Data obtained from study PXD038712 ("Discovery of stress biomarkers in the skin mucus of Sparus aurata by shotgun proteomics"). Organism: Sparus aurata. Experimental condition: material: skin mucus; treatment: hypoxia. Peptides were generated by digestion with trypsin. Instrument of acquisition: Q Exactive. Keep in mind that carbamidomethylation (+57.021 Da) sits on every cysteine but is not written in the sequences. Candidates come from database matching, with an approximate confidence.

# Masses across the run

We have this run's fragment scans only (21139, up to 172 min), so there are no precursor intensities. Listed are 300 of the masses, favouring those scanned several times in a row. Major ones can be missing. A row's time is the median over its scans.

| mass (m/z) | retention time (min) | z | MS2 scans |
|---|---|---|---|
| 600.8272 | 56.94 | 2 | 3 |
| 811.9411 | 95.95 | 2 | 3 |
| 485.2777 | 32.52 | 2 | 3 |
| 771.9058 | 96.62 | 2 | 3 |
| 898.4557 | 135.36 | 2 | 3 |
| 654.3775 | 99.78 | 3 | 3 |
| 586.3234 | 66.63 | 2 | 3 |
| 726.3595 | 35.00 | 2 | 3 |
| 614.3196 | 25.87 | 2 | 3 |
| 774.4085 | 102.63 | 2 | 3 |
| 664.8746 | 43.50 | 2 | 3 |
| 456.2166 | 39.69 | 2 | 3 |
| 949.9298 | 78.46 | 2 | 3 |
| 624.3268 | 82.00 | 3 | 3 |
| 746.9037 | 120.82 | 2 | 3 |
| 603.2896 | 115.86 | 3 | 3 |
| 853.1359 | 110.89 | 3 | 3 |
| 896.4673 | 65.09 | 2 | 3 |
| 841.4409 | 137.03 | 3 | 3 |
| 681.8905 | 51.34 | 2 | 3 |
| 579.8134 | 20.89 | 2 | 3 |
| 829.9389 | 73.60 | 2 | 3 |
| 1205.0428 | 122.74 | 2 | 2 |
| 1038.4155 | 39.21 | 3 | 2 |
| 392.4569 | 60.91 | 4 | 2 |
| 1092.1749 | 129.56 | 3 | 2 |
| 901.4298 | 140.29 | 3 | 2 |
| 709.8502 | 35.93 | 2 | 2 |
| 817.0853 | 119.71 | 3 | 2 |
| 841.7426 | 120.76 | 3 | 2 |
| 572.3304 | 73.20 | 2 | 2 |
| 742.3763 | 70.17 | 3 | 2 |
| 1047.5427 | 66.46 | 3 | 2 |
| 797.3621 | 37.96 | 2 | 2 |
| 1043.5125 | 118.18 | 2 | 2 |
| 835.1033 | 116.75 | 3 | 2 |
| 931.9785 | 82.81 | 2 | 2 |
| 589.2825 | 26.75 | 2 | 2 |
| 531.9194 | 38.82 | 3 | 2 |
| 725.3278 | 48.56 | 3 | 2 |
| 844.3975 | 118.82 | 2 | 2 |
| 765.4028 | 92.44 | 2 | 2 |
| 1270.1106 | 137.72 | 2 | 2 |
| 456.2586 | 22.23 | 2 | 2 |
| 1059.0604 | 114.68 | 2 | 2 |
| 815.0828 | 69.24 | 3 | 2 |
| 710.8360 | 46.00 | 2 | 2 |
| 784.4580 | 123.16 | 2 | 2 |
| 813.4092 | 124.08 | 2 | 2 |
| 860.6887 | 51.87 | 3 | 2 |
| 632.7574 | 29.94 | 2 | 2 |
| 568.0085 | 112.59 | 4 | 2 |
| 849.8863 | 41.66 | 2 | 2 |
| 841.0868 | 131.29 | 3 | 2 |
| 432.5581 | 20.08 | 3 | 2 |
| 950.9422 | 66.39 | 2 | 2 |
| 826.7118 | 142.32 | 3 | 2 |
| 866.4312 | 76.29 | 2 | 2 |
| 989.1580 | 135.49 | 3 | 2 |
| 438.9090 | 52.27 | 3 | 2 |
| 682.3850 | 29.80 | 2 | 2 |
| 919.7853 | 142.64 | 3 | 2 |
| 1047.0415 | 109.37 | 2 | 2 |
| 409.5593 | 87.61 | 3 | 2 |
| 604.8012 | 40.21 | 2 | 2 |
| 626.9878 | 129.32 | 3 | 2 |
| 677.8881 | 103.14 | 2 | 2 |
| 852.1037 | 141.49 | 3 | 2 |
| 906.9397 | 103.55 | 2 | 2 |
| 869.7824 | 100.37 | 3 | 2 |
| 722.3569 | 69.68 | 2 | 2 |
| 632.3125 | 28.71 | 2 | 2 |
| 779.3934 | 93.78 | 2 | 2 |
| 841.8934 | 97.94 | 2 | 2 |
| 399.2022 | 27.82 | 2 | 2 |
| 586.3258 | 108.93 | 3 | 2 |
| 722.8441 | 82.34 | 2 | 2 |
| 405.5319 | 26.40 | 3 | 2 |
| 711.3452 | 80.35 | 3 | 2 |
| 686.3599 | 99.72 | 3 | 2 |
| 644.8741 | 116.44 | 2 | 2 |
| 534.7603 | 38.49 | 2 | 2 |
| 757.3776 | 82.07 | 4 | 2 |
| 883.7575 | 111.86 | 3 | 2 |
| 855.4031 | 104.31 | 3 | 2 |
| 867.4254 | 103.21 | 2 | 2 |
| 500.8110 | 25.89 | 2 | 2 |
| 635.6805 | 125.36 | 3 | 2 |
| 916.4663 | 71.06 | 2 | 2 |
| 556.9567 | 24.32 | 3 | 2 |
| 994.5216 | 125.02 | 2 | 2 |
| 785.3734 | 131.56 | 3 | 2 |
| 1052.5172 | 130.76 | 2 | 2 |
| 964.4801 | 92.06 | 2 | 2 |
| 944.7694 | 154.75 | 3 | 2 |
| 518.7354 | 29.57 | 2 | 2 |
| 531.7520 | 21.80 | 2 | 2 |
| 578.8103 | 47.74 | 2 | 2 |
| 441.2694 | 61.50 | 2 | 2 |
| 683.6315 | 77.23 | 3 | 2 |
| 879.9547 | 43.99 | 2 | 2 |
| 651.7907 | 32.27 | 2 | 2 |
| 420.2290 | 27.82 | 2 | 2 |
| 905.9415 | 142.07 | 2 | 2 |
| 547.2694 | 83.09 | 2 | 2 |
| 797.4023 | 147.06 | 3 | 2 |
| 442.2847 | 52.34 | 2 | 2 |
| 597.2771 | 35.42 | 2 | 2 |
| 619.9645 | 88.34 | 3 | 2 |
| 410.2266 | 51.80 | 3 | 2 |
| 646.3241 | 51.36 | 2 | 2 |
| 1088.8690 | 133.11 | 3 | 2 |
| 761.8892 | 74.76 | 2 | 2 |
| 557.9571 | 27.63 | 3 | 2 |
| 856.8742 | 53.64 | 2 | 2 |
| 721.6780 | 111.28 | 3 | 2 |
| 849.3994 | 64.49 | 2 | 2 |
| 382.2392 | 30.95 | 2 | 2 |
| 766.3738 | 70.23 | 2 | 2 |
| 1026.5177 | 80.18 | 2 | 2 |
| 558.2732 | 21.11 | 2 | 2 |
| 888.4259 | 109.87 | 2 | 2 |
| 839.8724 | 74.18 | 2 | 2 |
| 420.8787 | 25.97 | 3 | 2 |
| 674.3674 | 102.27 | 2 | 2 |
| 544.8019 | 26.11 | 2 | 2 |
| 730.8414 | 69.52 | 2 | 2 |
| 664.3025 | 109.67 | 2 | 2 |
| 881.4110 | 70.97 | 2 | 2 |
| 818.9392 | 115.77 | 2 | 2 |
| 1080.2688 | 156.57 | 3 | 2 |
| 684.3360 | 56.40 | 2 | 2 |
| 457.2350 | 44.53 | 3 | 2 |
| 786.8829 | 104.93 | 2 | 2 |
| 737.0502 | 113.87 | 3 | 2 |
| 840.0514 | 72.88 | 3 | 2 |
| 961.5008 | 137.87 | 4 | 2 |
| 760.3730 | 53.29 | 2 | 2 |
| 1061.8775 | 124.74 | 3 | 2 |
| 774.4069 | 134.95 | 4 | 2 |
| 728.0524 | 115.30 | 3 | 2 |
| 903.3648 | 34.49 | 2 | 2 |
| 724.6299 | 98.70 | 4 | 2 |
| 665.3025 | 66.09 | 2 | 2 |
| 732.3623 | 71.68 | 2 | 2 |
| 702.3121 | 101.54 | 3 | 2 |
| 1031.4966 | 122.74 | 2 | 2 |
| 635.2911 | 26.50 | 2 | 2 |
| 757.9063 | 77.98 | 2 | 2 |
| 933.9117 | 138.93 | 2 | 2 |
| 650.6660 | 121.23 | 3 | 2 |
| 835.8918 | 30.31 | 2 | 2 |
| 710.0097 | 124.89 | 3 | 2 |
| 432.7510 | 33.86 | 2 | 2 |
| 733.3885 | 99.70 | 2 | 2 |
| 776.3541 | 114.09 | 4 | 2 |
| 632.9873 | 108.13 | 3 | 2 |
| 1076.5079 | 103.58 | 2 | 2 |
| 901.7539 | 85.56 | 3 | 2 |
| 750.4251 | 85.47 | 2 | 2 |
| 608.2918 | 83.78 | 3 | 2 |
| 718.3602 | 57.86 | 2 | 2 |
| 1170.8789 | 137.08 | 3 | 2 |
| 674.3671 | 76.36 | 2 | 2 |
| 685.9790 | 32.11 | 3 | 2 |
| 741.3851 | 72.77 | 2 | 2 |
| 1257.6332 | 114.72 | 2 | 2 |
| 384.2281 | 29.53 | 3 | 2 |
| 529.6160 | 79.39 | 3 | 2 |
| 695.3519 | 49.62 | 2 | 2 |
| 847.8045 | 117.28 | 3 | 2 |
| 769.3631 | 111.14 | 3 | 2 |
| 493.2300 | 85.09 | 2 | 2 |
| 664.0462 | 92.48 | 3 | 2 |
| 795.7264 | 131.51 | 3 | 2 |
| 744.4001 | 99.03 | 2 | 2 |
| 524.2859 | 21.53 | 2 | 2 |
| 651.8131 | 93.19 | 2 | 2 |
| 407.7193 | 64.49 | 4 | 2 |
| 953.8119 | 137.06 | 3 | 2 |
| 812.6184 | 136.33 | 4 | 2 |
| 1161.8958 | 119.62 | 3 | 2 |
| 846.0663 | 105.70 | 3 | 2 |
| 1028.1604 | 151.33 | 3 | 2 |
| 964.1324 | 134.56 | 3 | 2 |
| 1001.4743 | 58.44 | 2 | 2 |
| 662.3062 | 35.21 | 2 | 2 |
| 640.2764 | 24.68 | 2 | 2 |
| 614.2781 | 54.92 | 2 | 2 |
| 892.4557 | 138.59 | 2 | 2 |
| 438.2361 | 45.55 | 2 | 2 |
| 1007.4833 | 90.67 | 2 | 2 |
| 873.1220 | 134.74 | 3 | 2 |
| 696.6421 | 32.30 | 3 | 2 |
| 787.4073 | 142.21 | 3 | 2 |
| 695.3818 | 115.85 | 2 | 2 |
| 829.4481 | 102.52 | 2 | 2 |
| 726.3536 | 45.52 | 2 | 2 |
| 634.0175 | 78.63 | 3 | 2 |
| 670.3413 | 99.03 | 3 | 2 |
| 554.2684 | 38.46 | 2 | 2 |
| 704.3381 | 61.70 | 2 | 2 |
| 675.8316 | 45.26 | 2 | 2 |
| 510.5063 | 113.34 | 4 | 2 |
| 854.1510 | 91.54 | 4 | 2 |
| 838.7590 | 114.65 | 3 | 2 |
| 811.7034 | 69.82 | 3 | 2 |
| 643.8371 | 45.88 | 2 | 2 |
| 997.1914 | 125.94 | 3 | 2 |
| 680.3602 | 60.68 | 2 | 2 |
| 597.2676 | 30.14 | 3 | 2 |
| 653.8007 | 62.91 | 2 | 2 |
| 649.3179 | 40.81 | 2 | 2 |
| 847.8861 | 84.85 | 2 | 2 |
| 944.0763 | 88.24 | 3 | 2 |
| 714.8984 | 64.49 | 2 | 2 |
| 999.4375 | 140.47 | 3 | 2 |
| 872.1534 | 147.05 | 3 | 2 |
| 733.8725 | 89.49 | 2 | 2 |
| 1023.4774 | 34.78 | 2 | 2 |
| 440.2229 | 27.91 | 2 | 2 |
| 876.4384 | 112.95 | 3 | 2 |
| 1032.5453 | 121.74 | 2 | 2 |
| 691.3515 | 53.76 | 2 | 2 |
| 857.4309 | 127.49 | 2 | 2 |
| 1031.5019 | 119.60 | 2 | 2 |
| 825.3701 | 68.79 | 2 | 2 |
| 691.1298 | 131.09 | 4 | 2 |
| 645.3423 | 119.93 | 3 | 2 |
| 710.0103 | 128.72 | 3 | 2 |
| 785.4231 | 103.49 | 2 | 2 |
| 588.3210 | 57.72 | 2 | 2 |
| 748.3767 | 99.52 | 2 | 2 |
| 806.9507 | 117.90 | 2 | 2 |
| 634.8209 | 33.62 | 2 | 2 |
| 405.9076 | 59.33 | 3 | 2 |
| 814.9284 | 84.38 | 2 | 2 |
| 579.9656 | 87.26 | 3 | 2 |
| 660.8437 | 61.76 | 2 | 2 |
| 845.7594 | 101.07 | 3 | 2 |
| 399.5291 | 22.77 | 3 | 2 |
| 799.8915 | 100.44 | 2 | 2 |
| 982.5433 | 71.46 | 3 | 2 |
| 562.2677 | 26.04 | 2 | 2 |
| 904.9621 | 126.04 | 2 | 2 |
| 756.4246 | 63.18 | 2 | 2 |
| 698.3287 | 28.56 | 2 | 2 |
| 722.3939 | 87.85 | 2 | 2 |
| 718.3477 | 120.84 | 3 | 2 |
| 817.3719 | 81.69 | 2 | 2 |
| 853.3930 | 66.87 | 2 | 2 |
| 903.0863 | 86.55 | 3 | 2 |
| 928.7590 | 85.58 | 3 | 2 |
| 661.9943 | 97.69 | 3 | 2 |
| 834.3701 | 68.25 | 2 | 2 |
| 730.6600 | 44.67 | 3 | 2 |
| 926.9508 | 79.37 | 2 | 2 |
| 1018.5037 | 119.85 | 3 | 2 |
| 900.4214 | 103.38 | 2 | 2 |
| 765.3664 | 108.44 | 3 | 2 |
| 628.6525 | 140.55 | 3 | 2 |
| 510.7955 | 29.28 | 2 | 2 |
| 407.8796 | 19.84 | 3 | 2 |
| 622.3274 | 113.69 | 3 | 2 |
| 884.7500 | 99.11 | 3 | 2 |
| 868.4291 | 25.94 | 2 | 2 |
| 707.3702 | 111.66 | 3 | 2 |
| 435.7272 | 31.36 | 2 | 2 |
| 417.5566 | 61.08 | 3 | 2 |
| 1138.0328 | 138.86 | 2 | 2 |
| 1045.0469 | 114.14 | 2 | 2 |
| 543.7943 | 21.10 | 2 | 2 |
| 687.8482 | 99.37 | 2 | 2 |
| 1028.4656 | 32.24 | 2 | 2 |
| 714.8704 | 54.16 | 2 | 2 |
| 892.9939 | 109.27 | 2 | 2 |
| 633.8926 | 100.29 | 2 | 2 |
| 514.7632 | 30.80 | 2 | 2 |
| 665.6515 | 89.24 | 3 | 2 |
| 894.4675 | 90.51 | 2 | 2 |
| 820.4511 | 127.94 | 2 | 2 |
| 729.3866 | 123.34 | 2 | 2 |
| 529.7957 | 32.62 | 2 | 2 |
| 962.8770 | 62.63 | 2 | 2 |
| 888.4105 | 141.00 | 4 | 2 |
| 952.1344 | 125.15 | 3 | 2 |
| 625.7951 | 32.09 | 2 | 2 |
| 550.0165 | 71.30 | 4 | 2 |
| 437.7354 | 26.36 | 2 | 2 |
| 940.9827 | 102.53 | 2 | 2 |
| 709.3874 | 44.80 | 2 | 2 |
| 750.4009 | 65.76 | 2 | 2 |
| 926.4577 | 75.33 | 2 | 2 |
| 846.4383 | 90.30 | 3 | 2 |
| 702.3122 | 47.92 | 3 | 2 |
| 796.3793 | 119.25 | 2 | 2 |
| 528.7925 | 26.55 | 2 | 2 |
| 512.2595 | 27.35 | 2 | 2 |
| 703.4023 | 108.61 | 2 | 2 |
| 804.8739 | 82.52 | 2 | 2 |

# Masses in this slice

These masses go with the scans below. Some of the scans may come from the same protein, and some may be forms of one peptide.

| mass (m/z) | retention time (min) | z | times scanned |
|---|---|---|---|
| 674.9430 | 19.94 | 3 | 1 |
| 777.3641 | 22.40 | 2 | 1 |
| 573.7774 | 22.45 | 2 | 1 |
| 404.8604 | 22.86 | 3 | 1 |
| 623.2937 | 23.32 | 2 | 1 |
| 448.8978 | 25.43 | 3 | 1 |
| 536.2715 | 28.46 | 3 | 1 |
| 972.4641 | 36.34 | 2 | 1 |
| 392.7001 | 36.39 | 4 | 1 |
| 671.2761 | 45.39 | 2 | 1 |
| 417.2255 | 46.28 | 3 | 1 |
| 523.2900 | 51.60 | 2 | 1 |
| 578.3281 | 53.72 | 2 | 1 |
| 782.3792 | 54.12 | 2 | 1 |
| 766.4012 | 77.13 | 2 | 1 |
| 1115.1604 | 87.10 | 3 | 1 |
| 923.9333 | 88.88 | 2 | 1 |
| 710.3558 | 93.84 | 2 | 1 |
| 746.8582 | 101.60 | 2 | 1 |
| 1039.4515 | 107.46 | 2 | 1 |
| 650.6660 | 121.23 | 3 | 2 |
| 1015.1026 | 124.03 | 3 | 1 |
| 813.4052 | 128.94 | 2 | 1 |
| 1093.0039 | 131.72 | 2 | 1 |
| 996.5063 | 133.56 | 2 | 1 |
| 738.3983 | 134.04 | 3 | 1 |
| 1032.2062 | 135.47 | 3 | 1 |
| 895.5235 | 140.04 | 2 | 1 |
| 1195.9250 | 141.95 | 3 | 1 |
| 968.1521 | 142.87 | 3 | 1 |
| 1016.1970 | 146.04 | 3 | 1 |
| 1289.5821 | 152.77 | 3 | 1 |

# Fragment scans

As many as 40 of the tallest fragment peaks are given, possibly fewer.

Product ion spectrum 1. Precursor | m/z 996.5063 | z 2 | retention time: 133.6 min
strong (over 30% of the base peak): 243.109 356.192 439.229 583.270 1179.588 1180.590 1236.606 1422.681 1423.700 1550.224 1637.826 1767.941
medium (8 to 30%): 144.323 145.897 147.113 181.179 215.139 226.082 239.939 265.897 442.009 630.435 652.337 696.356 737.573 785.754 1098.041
Fragment annotation: 147.113 [y1], 583.270 [y5], 696.356 [y6], 1179.588 [y11], 1236.606 [y12], 1422.681 [y13], 243.109 [b2], 356.192 [b3], 226.082 [b2-NH3], 439.229 [b4-H2O], 215.139 [int. LT], 1180.590 [y11 isotope]
Rank 1: NQLTLWGPSGEILDYASK (prob. 90%)
Source protein: N-acetyl-alpha-glucosaminidase (NAGLU, A0A671V3V6)

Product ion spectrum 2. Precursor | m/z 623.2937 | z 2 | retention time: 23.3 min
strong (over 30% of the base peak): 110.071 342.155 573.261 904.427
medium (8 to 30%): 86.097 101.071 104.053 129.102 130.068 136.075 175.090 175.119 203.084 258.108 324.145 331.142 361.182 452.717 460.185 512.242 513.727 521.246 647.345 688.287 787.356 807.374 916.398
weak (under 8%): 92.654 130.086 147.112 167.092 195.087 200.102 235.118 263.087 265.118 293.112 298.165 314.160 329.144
Fragment annotation: 175.119 [y1], 647.345 [y6], 807.374 [y7], 904.427 [y8], 452.717 [y8++], 521.246 [y9++], 342.155 [b3], 512.242 [y9-H2O++], 324.145 [b3-H2O], 314.160 [a3], 167.092 [int. GH-CO], 195.087 [int. GH], 235.118 [int. HP], 86.097 [imm. L/I], 101.071 [imm. Q], 110.071 [imm. H]
Rank 1: FGHPCSQGISR (prob. 99%)
Source protein: VWFD domain-containing protein (A0A671UB16)
Probable second peptide in the scan: MAQEVDPDGER, charge 2, m/z 623.77; its peaks: 203.084 [b2], 331.142 [b3], 361.182 [y3], 460.185 [b4], 573.261 [y5], 688.287 [y6], 787.356 [y7], 916.398 [y8]

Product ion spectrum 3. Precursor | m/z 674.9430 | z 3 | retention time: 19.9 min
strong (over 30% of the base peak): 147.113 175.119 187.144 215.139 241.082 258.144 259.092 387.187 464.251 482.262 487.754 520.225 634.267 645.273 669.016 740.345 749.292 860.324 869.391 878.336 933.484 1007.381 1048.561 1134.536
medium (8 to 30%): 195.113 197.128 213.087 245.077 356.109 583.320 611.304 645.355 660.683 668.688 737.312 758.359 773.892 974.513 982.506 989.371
Fragment annotation: 147.113 [y1], 520.225 [y4], 634.267 [y5], 749.292 [y6], 878.336 [y7], 1007.381 [y8], 758.359 [b6], 258.144 [y2-H2O], 387.187 [y3-H2O], 860.324 [y7-H2O], 989.371 [y8-H2O], 482.262 [b4-H2O], 611.304 [b5-H2O], 740.345 [b6-H2O], 869.391 [b7-H2O], 241.082 [int. EE-H2O], 245.077 [int. ED], 259.092 [int. EE]
Rank 1: IKEEEEEEEEDNDEEK (prob. 90%)
Source protein: Spliceosome associated factor 1, recruiter of U4/U6.U5 tri-snRNP (sart1, A0A671YAQ5)

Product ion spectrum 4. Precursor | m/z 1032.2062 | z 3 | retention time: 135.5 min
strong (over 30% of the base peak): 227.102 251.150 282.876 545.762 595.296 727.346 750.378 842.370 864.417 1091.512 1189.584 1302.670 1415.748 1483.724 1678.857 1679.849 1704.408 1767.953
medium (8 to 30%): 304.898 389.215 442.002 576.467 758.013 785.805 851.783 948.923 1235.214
Fragment annotation: 389.215 [y4], 727.346 [y8], 842.370 [y9], 1483.724 [y15], 1679.849 [y17], 251.150 [b2], 750.378 [b7], 864.417 [b8], 545.762 [b10++], 1189.584 [b11], 595.296 [b11++], 1302.670 [b12], 1415.748 [b13], 227.102 [int. PE]
Rank 1: HIADLAENPEVILPVPAFNVIN(deam)GGSHAGNK (prob. 90%)
Source protein: phosphopyruvate hydratase (eno1b, A0A671XLL4)

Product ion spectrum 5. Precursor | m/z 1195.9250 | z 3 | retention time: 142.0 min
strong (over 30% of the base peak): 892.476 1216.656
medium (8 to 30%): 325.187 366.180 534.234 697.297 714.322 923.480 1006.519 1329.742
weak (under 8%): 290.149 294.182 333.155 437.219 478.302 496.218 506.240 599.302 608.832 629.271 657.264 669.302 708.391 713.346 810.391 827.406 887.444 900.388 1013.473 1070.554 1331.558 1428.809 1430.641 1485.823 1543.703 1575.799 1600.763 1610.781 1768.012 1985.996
Fragment annotation: 294.182 [y2], 478.302 [y4], 708.391 [y6], 892.476 [y8], 1006.519 [y9], 1216.656 [y11], 608.832 [y11++], 1329.742 [y12], 1428.809 [y13], 1485.823 [y14], 1985.996 [y18], 1610.781 [y29++], 366.180 [b3], 437.219 [b4], 714.322 [b6], 827.406 [b7], 1600.763 [b14], 534.234 [b5-NH3], 697.297 [b6-NH3], 290.149 [int. AFA], 325.187 [int. PIN], 333.155 [int. FAN], 496.218 [int. FANY], 599.302 [int. PSTEAL], 657.264 [int. PDCQGV]
Rank 1: FAFANYINSSLEKDPDCQGVLPINPSTEALFK (prob. 90%)
Source protein: Plastin-3 (LOC115568982, A0A671WPF7)

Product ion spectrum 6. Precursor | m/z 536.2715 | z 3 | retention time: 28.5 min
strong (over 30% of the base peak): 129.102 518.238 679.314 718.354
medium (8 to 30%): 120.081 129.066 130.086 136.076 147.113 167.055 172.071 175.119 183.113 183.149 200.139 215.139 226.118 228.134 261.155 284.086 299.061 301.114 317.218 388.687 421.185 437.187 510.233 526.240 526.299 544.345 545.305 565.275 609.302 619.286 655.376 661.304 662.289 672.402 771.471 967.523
Fragment annotation: 147.113 [y1], 261.155 [y2], 421.185 [y3], 518.238 [y4], 619.286 [y5], 718.354 [y6], 565.275 [b5], 679.314 [b6], 388.687 [b7++], 129.102 [y1-H2O], 130.086 [y1-NH3], 661.304 [b6-H2O], 662.289 [b6-NH3], 215.139 [a2], 437.187 [int. HGQN]
Rank 1: ELHGQNPIVTPCNK (prob. 99%)
Source protein: Cleavage and polyadenylation specificity factor subunit 6 (CPSF6, A0A671VVN9)
Probable second peptide in the scan: NGEVQNLAVK, charge 2, m/z 536.29; its peaks: 172.071 [b2], 301.114 [b3], 317.218 [y3], 544.345 [y5], 672.402 [y6], 771.471 [y7]

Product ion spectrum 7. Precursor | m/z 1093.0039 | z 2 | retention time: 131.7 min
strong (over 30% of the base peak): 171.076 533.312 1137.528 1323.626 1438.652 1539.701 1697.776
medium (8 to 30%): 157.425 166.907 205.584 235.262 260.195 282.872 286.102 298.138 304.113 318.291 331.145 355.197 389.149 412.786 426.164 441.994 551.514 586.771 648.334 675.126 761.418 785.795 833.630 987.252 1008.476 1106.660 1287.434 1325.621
Fragment annotation: 260.195 [y2], 533.312 [y4], 648.334 [y5], 761.418 [y6], 1008.476 [y8], 1137.528 [y9], 1323.626 [y11], 1438.652 [y12], 1539.701 [y13], 1697.776 [y15], 355.197 [b4-H2O], 286.102 [int. STD-H2O], 304.113 [int. STD], 389.149 [int. CLD]
Rank 1: LASTDSATDSVESCLDCLLK (prob. 99%)
Source protein: Rap1 GTPase-GDP dissociation stimulator 1 (RAP1GDS1, A0A671UIR1)

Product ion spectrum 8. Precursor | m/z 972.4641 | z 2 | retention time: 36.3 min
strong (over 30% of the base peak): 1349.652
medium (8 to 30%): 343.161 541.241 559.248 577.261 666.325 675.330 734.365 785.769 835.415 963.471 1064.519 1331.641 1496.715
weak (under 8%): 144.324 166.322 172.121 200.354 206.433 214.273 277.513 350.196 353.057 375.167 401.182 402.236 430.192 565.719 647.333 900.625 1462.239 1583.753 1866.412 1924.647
Fragment annotation: 402.236 [y4], 647.333 [y7], 734.365 [y8], 835.415 [y9], 963.471 [y11], 1064.519 [y12], 1349.652 [y15], 675.330 [y15++], 1496.715 [y16], 1583.753 [y17], 1331.641 [y15-H2O], 666.325 [y15-H2O++], 343.161 [b4-H2O], 430.192 [b5-H2O], 577.261 [b6-H2O]
Rank 1: TTSASFPSTTGATSGSTTGPK (prob. 90%)
Source protein: Ankyrin repeat and KH domain containing 1 (ANKHD1, A0A671UQ83)

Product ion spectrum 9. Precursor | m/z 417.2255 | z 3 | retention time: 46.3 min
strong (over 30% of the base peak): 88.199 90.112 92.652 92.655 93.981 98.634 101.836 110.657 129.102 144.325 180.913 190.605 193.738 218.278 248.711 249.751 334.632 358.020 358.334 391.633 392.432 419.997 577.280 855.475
Fragment annotation: no assignments
Rank 1: unassigned

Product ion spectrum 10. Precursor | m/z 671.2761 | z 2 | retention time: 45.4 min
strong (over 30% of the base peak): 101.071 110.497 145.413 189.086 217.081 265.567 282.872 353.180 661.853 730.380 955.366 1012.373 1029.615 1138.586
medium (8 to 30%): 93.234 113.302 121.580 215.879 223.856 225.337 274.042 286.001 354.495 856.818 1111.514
Fragment annotation: 955.366 [y7], 1012.373 [y8], 217.081 [b2], 189.086 [a2]
Rank 1: SEIGPEDCCFK (prob. 90%)
Source protein: C-C motif chemokine 3-like (LOC115589159, A0A671XP51)

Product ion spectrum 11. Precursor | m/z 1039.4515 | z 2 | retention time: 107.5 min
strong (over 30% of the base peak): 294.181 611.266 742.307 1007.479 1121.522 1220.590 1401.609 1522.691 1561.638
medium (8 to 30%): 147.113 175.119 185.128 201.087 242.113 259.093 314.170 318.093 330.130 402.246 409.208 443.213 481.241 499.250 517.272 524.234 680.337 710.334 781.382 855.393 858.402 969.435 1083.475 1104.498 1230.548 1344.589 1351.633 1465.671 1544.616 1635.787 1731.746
Fragment annotation: 147.113 [y1], 294.181 [y2], 409.208 [y3], 524.234 [y4], 611.266 [y5], 742.307 [y6], 855.393 [y7], 969.435 [y8], 1083.475 [y9], 1230.548 [y10], 1344.589 [y11], 1401.609 [y12], 1561.638 [y13], 1731.746 [y15], 1544.616 [y13-NH3], 242.113 [b3-H2O], 499.250 [b6-H2O], 318.093 [int. SDD]
Rank 1: GTTSGLCGNFNNIMSDDFK (prob. 99%)
Source protein: VWFD domain-containing protein (A0A671UB16)
Probable second peptide in the scan: IAEELGNMVNPETYDNIR, charge 2, m/z 1039.49; its peaks: 175.119 [y1], 185.128 [b2], 314.170 [b3], 402.246 [y3], 443.213 [b4], 517.272 [y4], 680.337 [y5], 781.382 [y6], 858.402 [b8], 1007.479 [y8], 1121.522 [y9], 1220.590 [y10], 1351.633 [y11], 1465.671 [y12], 1522.691 [y13], 1635.787 [y14]

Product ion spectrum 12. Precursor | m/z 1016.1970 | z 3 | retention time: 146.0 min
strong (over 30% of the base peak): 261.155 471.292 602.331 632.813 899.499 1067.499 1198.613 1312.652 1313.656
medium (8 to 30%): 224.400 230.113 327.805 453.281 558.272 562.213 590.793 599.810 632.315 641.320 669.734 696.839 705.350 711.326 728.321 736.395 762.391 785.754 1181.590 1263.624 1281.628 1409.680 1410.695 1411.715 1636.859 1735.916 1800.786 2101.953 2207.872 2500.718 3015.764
Fragment annotation: 261.155 [y2], 471.292 [y4], 602.331 [y5], 899.499 [y8], 1198.613 [y11], 599.810 [y11++], 1312.652 [y12], 1411.715 [y13], 736.395 [b7], 1067.499 [b10], 590.793 [b11++], 1281.628 [b12], 641.320 [b12++], 1409.680 [b13], 705.350 [b13++], 453.281 [y4-H2O], 1181.590 [y11-NH3], 1263.624 [b12-H2O], 632.315 [b12-H2O++], 696.839 [b13-NH3++], 230.113 [int. TQ], 1313.656 [y12 isotope], 1410.695 [b13 isotope]
Rank 1: DGIHSLLESDLTQLLVNPSDPTVMPLNK (prob. 90%)
Source protein: Fatty acid synthase (FASN, A0A671VHI6)

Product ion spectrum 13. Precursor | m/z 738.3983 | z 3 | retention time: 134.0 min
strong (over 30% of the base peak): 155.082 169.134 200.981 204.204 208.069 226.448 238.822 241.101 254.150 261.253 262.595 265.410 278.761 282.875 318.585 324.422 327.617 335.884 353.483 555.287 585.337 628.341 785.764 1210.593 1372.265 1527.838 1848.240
Fragment annotation: 585.337 [y5], 1527.838 [y13], 155.082 [b2], 254.150 [b3]
Rank 1: GPVAPYTPVFLDGWKPEALR (prob. 60%)
Source protein: Epidermal growth factor receptor kinase substrate 8-like protein 1 (LOC115571062, A0A671W3Y2), if the peptide is right

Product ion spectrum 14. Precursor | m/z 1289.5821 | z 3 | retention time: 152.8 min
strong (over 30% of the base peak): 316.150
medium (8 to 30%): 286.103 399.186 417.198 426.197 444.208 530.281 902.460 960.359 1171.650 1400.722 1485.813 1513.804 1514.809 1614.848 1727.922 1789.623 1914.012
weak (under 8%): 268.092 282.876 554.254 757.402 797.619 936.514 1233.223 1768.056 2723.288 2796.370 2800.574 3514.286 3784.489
Fragment annotation: 316.150 [y3], 444.208 [y4], 417.198 [b4], 530.281 [b5], 902.460 [b8], 1171.650 [b10], 1400.722 [b12], 1513.804 [b13], 757.402 [b13++], 1614.848 [b14], 1727.922 [b15], 1914.012 [b16], 426.197 [y4-H2O], 554.254 [y5-H2O], 286.103 [b3-H2O], 399.186 [b4-H2O], 1485.813 [a13], 1514.809 [b13 isotope]
Rank 1: DSTLIMQLLRDNLTLWTSDSCQADGEDSEQQPAE (prob. 90%)
Source protein: 14-3-3 domain-containing protein (ywhaz, A0A671TNW1)

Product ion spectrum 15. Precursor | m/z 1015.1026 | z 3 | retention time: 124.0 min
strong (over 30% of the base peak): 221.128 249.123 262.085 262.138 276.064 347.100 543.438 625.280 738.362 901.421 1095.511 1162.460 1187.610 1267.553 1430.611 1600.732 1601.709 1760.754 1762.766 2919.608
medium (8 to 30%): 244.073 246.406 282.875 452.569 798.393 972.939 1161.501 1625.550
Fragment annotation: 262.138 [y2], 625.280 [y5], 738.362 [y6], 901.421 [y7], 1095.511 [y9], 1267.553 [y11], 1430.611 [y12], 1600.732 [y14], 1760.754 [y15], 972.939 [y17++], 249.123 [b2], 221.128 [a2], 244.073 [int. TC-H2O], 262.085 [int. TC], 276.064 [int. CD], 347.100 [int. CDA]
Rank 1: FTCTTNVCDAICGIYGDGHYITFDDK (prob. 90%)
Source protein: VWFD domain-containing protein (A0A671UB16)

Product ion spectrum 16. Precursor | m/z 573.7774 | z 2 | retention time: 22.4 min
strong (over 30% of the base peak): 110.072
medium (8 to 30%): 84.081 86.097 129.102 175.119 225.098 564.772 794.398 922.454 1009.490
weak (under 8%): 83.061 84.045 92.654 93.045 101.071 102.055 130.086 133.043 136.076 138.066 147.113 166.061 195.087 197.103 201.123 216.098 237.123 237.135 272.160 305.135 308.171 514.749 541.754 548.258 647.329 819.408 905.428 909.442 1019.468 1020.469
Fragment annotation: 175.119 [y1], 548.258 [y4], 647.329 [y5], 794.398 [y6], 922.454 [y7], 1009.490 [y8], 225.098 [b2], 905.428 [y7-NH3], 197.103 [a2], 564.772 [parent-H2O++], 216.098 [int. SQ], 84.045 [imm. Q-NH3], 101.071 [imm. Q], 110.072 [imm. H], 133.043 [imm. C(cam)]
Rank 1: HSQFVNCVR (prob. 99%)
Source protein: WD repeat domain 1 (WDR1, A0A671UFW9)

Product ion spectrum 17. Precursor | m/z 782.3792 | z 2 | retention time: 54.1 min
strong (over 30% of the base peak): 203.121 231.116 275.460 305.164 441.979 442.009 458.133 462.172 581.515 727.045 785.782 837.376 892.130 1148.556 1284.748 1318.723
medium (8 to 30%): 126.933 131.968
Fragment annotation: 837.376 [y7], 1148.556 [y10], 231.116 [b2], 203.121 [a2]
Rank 1: MVGQPTLTCDINSK (prob. 60%)
Source protein: C4b-binding protein alpha chain-like (LOC115584381, A0A671WA08), if the peptide is right

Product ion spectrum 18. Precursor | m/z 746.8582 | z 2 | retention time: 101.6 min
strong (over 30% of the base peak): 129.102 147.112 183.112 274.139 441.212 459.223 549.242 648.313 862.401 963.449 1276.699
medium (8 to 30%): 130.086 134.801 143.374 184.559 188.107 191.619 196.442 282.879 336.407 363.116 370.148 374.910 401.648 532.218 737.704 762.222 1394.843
Fragment annotation: 147.112 [y1], 549.242 [y5], 648.313 [y6], 862.401 [y8], 963.449 [y9], 459.223 [b4], 129.102 [y1-H2O], 130.086 [y1-NH3], 532.218 [y5-NH3], 441.212 [b4-H2O], 274.139 [int. TAT]
Rank 1: (pyro)-QFVTATDVVCGNAK (prob. 90%)
Source protein: Plastin-3 (LOC115568982, A0A671WPF7)

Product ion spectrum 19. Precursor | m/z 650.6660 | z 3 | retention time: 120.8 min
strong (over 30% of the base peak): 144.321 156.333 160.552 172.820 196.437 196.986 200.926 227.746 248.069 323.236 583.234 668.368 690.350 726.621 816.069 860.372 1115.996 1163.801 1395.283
Fragment annotation: 690.350 [y5], 248.069 [b2]
Rank 1: SCLPLFDKGELLECIR (prob. 60%)
Source protein: Branched-chain-amino-acid aminotransferase (BCAT2, A0A671XCP9), if the peptide is right

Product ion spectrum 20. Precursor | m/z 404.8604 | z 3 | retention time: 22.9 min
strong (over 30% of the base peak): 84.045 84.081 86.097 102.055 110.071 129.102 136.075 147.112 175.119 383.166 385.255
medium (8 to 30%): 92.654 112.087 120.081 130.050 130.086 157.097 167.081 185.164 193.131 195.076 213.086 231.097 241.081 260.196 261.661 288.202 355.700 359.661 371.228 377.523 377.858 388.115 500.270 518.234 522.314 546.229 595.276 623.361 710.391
Fragment annotation: 175.119 [y1], 288.202 [y2], 385.255 [y3], 193.131 [y3++], 522.314 [y4], 261.661 [y4++], 623.361 [y5], 710.391 [y6], 355.700 [y6++], 241.081 [b2-H2O], 388.115 [b3-H2O], 102.055 [a1], 231.097 [a2], 84.045 [imm. E-H2O], 86.097 [imm. L/I], 110.071 [imm. H], 112.087 [imm. R-NH3]
Rank 1: EEM(ox)PSTHPIR (prob. 99%)
Source protein: 14-3-3 domain-containing protein (ywhaz, A0A671TNW1)

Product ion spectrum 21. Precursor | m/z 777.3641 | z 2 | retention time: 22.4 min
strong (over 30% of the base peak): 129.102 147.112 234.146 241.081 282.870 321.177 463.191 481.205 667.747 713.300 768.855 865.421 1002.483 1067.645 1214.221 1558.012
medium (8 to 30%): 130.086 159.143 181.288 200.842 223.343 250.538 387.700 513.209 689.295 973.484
Fragment annotation: 147.112 [y1], 234.146 [y2], 321.177 [y3], 865.421 [y8], 1002.483 [y9], 481.205 [b5], 689.295 [b7], 129.102 [y1-H2O], 130.086 [y1-NH3], 463.191 [b5-H2O], 768.855 [parent-NH3++]
Rank 1: (pyro)-QGPNTAHTTINDSSK (prob. 90%)
Source protein: Uncharacterized LOC115576412 (LOC115576412, A0A671WK44)

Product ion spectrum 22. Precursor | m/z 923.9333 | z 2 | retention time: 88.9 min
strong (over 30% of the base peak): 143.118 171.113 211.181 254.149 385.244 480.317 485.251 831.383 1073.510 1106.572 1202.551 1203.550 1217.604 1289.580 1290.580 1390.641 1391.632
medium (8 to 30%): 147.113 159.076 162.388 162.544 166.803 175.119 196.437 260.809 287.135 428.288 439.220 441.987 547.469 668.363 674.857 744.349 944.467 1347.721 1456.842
Fragment annotation: 175.119 [y1], 485.251 [y3], 744.349 [y5], 831.383 [y6], 944.467 [y7], 1073.510 [y8], 1202.551 [y9], 1289.580 [y10], 1390.641 [y11], 171.113 [b2], 254.149 [b3-H2O], 143.118 [a2], 287.135 [int. TGQ], 1203.550 [y9 isotope], 1290.580 [y10 isotope]
Rank 1: AVTGQTSEELSCVFYR (prob. 99%)
Source protein: Proteasome assembly chaperone 1 (psmg1, A0A671TTW9)

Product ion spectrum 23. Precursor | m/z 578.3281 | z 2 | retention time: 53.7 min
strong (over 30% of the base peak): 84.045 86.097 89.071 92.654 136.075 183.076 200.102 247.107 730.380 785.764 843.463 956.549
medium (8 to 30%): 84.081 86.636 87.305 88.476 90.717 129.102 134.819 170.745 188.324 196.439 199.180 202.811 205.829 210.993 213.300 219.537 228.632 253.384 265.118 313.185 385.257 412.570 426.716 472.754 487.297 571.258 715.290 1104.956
Fragment annotation: 487.297 [y4], 730.380 [y6], 843.463 [y7], 956.549 [y8], 200.102 [b2], 313.185 [b3], 183.076 [b2-NH3], 84.045 [imm. E-H2O], 86.097 [imm. L/I]
Rank 1: AQIINELQAR (prob. 90%)
Source protein: Signal transducer and activator of transcription (stat6, A0A671XTV0)

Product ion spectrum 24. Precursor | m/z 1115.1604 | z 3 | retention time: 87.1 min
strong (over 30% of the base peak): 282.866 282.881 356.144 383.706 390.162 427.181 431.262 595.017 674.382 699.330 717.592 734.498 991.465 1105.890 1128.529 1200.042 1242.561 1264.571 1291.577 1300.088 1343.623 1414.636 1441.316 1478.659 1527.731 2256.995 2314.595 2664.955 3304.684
Fragment annotation: 431.262 [y4], 674.382 [y7], 991.465 [y10], 1128.529 [y11], 1242.561 [y12], 1343.623 [y13], 1414.636 [y14], 1527.731 [y15], 2256.995 [y22], 1200.042 [y24++], 1264.571 [y25++], 1300.088 [y26++], 390.162 [b4], 699.330 [y14-NH3++], 1291.577 [y26-NH3++], 356.144 [int. PEE], 427.181 [int. PEEA]
Rank 1: SSQSPEEAEAAAEAEEAELATNHSDDSGVGVQK (prob. 90%)
Source protein: Bridging integrator 2b (bin2b, A0A671V3D0)

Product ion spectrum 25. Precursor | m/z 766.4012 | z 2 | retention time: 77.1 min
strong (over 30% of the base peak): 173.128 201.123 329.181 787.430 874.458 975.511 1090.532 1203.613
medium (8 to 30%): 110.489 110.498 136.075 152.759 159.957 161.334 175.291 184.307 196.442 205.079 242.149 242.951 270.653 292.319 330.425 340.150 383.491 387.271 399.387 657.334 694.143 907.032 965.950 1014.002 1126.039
Fragment annotation: 387.271 [y3], 787.430 [y7], 874.458 [y8], 975.511 [y9], 1090.532 [y10], 1203.613 [y11], 201.123 [b2], 329.181 [b3], 657.334 [y12-H2O++], 173.128 [a2], 242.149 [int. IQ]
Rank 1: SIQLDTSPSTDVLR (prob. 99%)
Source protein: Proteasome assembly chaperone 1 (psmg1, A0A671TTW9)

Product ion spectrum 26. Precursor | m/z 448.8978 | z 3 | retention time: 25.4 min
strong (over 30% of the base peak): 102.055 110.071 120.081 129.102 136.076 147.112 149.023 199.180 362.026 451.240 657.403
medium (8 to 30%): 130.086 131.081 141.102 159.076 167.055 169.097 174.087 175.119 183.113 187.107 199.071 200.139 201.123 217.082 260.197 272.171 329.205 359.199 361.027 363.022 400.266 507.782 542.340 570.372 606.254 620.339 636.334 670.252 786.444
Fragment annotation: 175.119 [y1], 272.171 [y2], 400.266 [y3], 570.372 [y5], 657.403 [y6], 329.205 [y6++], 786.444 [y7], 451.240 [y8++], 507.782 [y9++], 174.087 [a2], 102.055 [imm. E]
Rank 1: NSELDESGIKPR (prob. 99%)
Source protein: MAP/microtubule affinity-regulating kinase 3 (MARK2, A0A671TNB3)

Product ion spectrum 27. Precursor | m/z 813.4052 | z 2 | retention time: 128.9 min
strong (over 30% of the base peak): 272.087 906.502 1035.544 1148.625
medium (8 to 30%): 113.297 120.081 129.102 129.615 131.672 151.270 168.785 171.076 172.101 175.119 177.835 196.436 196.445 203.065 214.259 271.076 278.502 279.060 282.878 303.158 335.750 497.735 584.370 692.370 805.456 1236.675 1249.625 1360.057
Fragment annotation: 175.119 [y1], 692.370 [y5], 805.456 [y6], 906.502 [y7], 1035.544 [y8], 1148.625 [y9], 203.065 [b2], 272.087 [b3-H2O], 120.081 [imm. F]
Rank 1: DSSTSLETIQEFIR (prob. 99%)
Source protein: N-acylneuraminate cytidylyltransferase (CMAS, A0A671VEP5)

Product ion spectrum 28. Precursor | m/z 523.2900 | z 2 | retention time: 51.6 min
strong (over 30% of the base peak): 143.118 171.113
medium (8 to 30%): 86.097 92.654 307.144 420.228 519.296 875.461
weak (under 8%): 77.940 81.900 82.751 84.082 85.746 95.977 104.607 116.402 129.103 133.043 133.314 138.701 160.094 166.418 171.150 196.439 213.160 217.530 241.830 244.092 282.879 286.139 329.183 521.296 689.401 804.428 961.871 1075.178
Fragment annotation: 307.144 [y2], 420.228 [y3], 519.296 [y4], 689.401 [y6], 804.428 [y7], 875.461 [y8], 171.113 [b2], 129.103 [y1-H2O], 143.118 [a2], 213.160 [int. IV], 244.092 [int. ADG], 286.139 [int. VAD], 84.082 [imm. K-NH3], 86.097 [imm. L/I], 133.043 [imm. C(cam)]
Rank 1: AVADGIVLCK (prob. 99%)
Source protein: Plastin-3 (LOC115568982, A0A671WPF7)

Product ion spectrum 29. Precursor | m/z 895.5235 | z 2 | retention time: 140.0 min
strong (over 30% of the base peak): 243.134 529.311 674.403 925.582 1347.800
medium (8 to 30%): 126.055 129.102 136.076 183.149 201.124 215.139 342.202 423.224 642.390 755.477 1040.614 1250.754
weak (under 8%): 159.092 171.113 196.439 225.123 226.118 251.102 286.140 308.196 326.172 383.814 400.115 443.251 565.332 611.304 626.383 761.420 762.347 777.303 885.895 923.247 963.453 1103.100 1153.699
Fragment annotation: 529.311 [y5], 642.390 [y6], 755.477 [y7], 925.582 [y9], 1040.614 [y10], 1153.699 [y11], 1250.754 [y12], 1347.800 [y13], 674.403 [y13++], 243.134 [b2], 342.202 [b3], 443.251 [b4], 225.123 [b2-H2O], 215.139 [a2], 171.113 [int. GI], 201.124 [int. VT], 286.140 [int. LDG], 308.196 [int. PPL], 326.172 [int. PLD], 423.224 [int. PPLD]
Rank 1: ELVTPPLDGIILPGVTR (prob. 99%)
Source protein: Branched-chain-amino-acid aminotransferase (BCAT2, A0A671XCP9)

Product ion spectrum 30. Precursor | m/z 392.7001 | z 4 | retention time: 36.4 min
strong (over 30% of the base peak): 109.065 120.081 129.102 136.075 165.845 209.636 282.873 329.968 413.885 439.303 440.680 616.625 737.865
Fragment annotation: 129.102 [b2++], 120.081 [imm. F]
Rank 1: KKEFEATIEGMER (prob. 60%)
Source protein: AIG1-type G domain-containing protein (LOC115587583, A0A671XDB7), if the peptide is right

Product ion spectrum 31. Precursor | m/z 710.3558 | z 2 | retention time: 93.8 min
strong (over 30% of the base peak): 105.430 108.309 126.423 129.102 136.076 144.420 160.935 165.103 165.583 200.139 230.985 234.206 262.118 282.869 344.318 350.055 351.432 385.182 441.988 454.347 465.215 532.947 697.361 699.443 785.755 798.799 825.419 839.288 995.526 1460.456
Fragment annotation: 385.182 [y3], 697.361 [y7], 825.419 [y9], 995.526 [y11], 262.118 [b3], 136.076 [imm. Y]
Rank 1: GFGYGLGAGALAHTQ (prob. 90%)
Source protein: Cysteine and glycine-rich protein 1 (CSRP1, A0A671WEY6)

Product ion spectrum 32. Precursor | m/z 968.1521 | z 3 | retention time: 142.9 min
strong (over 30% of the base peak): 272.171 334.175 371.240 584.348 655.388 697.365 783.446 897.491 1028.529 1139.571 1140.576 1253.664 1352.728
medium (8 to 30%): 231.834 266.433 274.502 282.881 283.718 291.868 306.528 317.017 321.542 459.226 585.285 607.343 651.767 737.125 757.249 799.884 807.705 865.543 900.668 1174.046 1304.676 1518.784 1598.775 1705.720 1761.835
Fragment annotation: 272.171 [y2], 371.240 [y3], 584.348 [y5], 655.388 [y6], 783.446 [y7], 897.491 [y8], 1028.529 [y9], 1304.676 [y11], 1518.784 [y13], 334.175 [b3], 1598.775 [b15], 799.884 [b15++], 1761.835 [b16]
Rank 1: AVYLGELATDHDVVDYIMNQANVVPR (prob. 90%)
Source protein: UDP-glucose ceramide glucosyltransferase-like 1 (UGGT1, A0A671YMB6)

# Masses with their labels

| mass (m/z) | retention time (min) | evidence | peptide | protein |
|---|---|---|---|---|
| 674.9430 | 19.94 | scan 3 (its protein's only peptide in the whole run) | IKEEEEEEEEDNDEEK | sart1 (rests on one peptide) |
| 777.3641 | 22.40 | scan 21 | (pyro)-QGPNTAHTTINDSSK | Uncharacterized LOC115576412 (A0A671WK44) |
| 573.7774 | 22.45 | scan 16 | HSQFVNCVR | WDR1 |
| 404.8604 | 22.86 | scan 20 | EEM(ox)PSTHPIR | ywhaz |
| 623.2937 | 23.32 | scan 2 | FGHPCSQGISR | VWFD domain-containing protein (A0A671UB16) |
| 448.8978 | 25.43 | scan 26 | NSELDESGIKPR | MARK2 |
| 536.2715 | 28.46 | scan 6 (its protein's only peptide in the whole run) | ELHGQNPIVTPCNK | CPSF6 (rests on one peptide) |
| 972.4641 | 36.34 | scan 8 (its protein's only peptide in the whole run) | TTSASFPSTTGATSGSTTGPK | ANKHD1 (rests on one peptide) |
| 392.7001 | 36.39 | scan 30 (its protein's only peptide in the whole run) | KKEFEATIEGMER (uncertain) | AIG1-type G domain-containing protein (A0A671XDB7), if the peptide is right (rests on one peptide) |
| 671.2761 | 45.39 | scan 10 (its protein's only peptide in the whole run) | SEIGPEDCCFK | C-C motif chemokine 3-like (A0A671XP51) (rests on one peptide) |
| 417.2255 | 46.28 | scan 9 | not assigned | - |
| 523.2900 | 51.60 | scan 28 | AVADGIVLCK | Plastin-3 (A0A671WPF7) |
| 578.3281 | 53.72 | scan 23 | AQIINELQAR | stat6 |
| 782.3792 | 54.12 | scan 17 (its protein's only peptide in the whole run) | MVGQPTLTCDINSK (uncertain) | C4b-binding protein alpha chain-like (A0A671WA08), if the peptide is right (rests on one peptide) |
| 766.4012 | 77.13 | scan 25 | SIQLDTSPSTDVLR | psmg1 |
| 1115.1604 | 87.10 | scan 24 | SSQSPEEAEAAAEAEEAELATNHSDDSGVGVQK | bin2b |
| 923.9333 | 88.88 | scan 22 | AVTGQTSEELSCVFYR | psmg1 |
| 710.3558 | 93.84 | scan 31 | GFGYGLGAGALAHTQ | CSRP1 |
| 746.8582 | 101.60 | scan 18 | (pyro)-QFVTATDVVCGNAK | Plastin-3 (A0A671WPF7) |
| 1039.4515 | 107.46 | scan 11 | GTTSGLCGNFNNIMSDDFK | VWFD domain-containing protein (A0A671UB16) |
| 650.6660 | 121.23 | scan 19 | SCLPLFDKGELLECIR (uncertain) | BCAT2, if the peptide is right |
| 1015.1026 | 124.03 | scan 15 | FTCTTNVCDAICGIYGDGHYITFDDK | VWFD domain-containing protein (A0A671UB16) |
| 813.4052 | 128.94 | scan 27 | DSSTSLETIQEFIR | CMAS |
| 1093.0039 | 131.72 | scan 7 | LASTDSATDSVESCLDCLLK | RAP1GDS1 |
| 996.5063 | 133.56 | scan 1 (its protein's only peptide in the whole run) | NQLTLWGPSGEILDYASK | NAGLU (rests on one peptide) |
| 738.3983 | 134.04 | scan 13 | GPVAPYTPVFLDGWKPEALR (uncertain) | Epidermal growth factor receptor kinase substrate 8-like protein 1 (A0A671W3Y2), if the peptide is right |
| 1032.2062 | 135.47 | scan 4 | HIADLAENPEVILPVPAFNVIN(deam)GGSHAGNK | eno1b |
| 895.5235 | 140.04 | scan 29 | ELVTPPLDGIILPGVTR | BCAT2 |
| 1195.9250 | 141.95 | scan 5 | FAFANYINSSLEKDPDCQGVLPINPSTEALFK | Plastin-3 (A0A671WPF7) |
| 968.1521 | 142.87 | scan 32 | AVYLGELATDHDVVDYIMNQANVVPR | UGGT1 |
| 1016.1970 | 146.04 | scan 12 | DGIHSLLESDLTQLLVNPSDPTVMPLNK | FASN |
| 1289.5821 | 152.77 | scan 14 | DSTLIMQLLRDNLTLWTSDSCQADGEDSEQQPAE | ywhaz |

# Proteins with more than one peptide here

- Scans 2, 11 and 15: 3 peptides of VWFD domain-containing protein (A0A671UB16). These scans cover residues 447-465, 495-505 and 774-799 of its 1468 residues.
- Scans 5, 18 and 28: 3 peptides of Plastin-3 (LOC115568982, A0A671WPF7). These scans cover residues 105-146 and 335-348 of its 612 residues.
- Scans 14 and 20: 2 peptides of 14-3-3 domain-containing protein (ywhaz, A0A671TNW1). These scans cover residues 159-168 and 214-247 of its 247 residues.
- Scans 22 and 25: 2 peptides of Proteasome assembly chaperone 1 (psmg1, A0A671TTW9). These scans cover residues 102-117 and 252-265 of its 279 residues.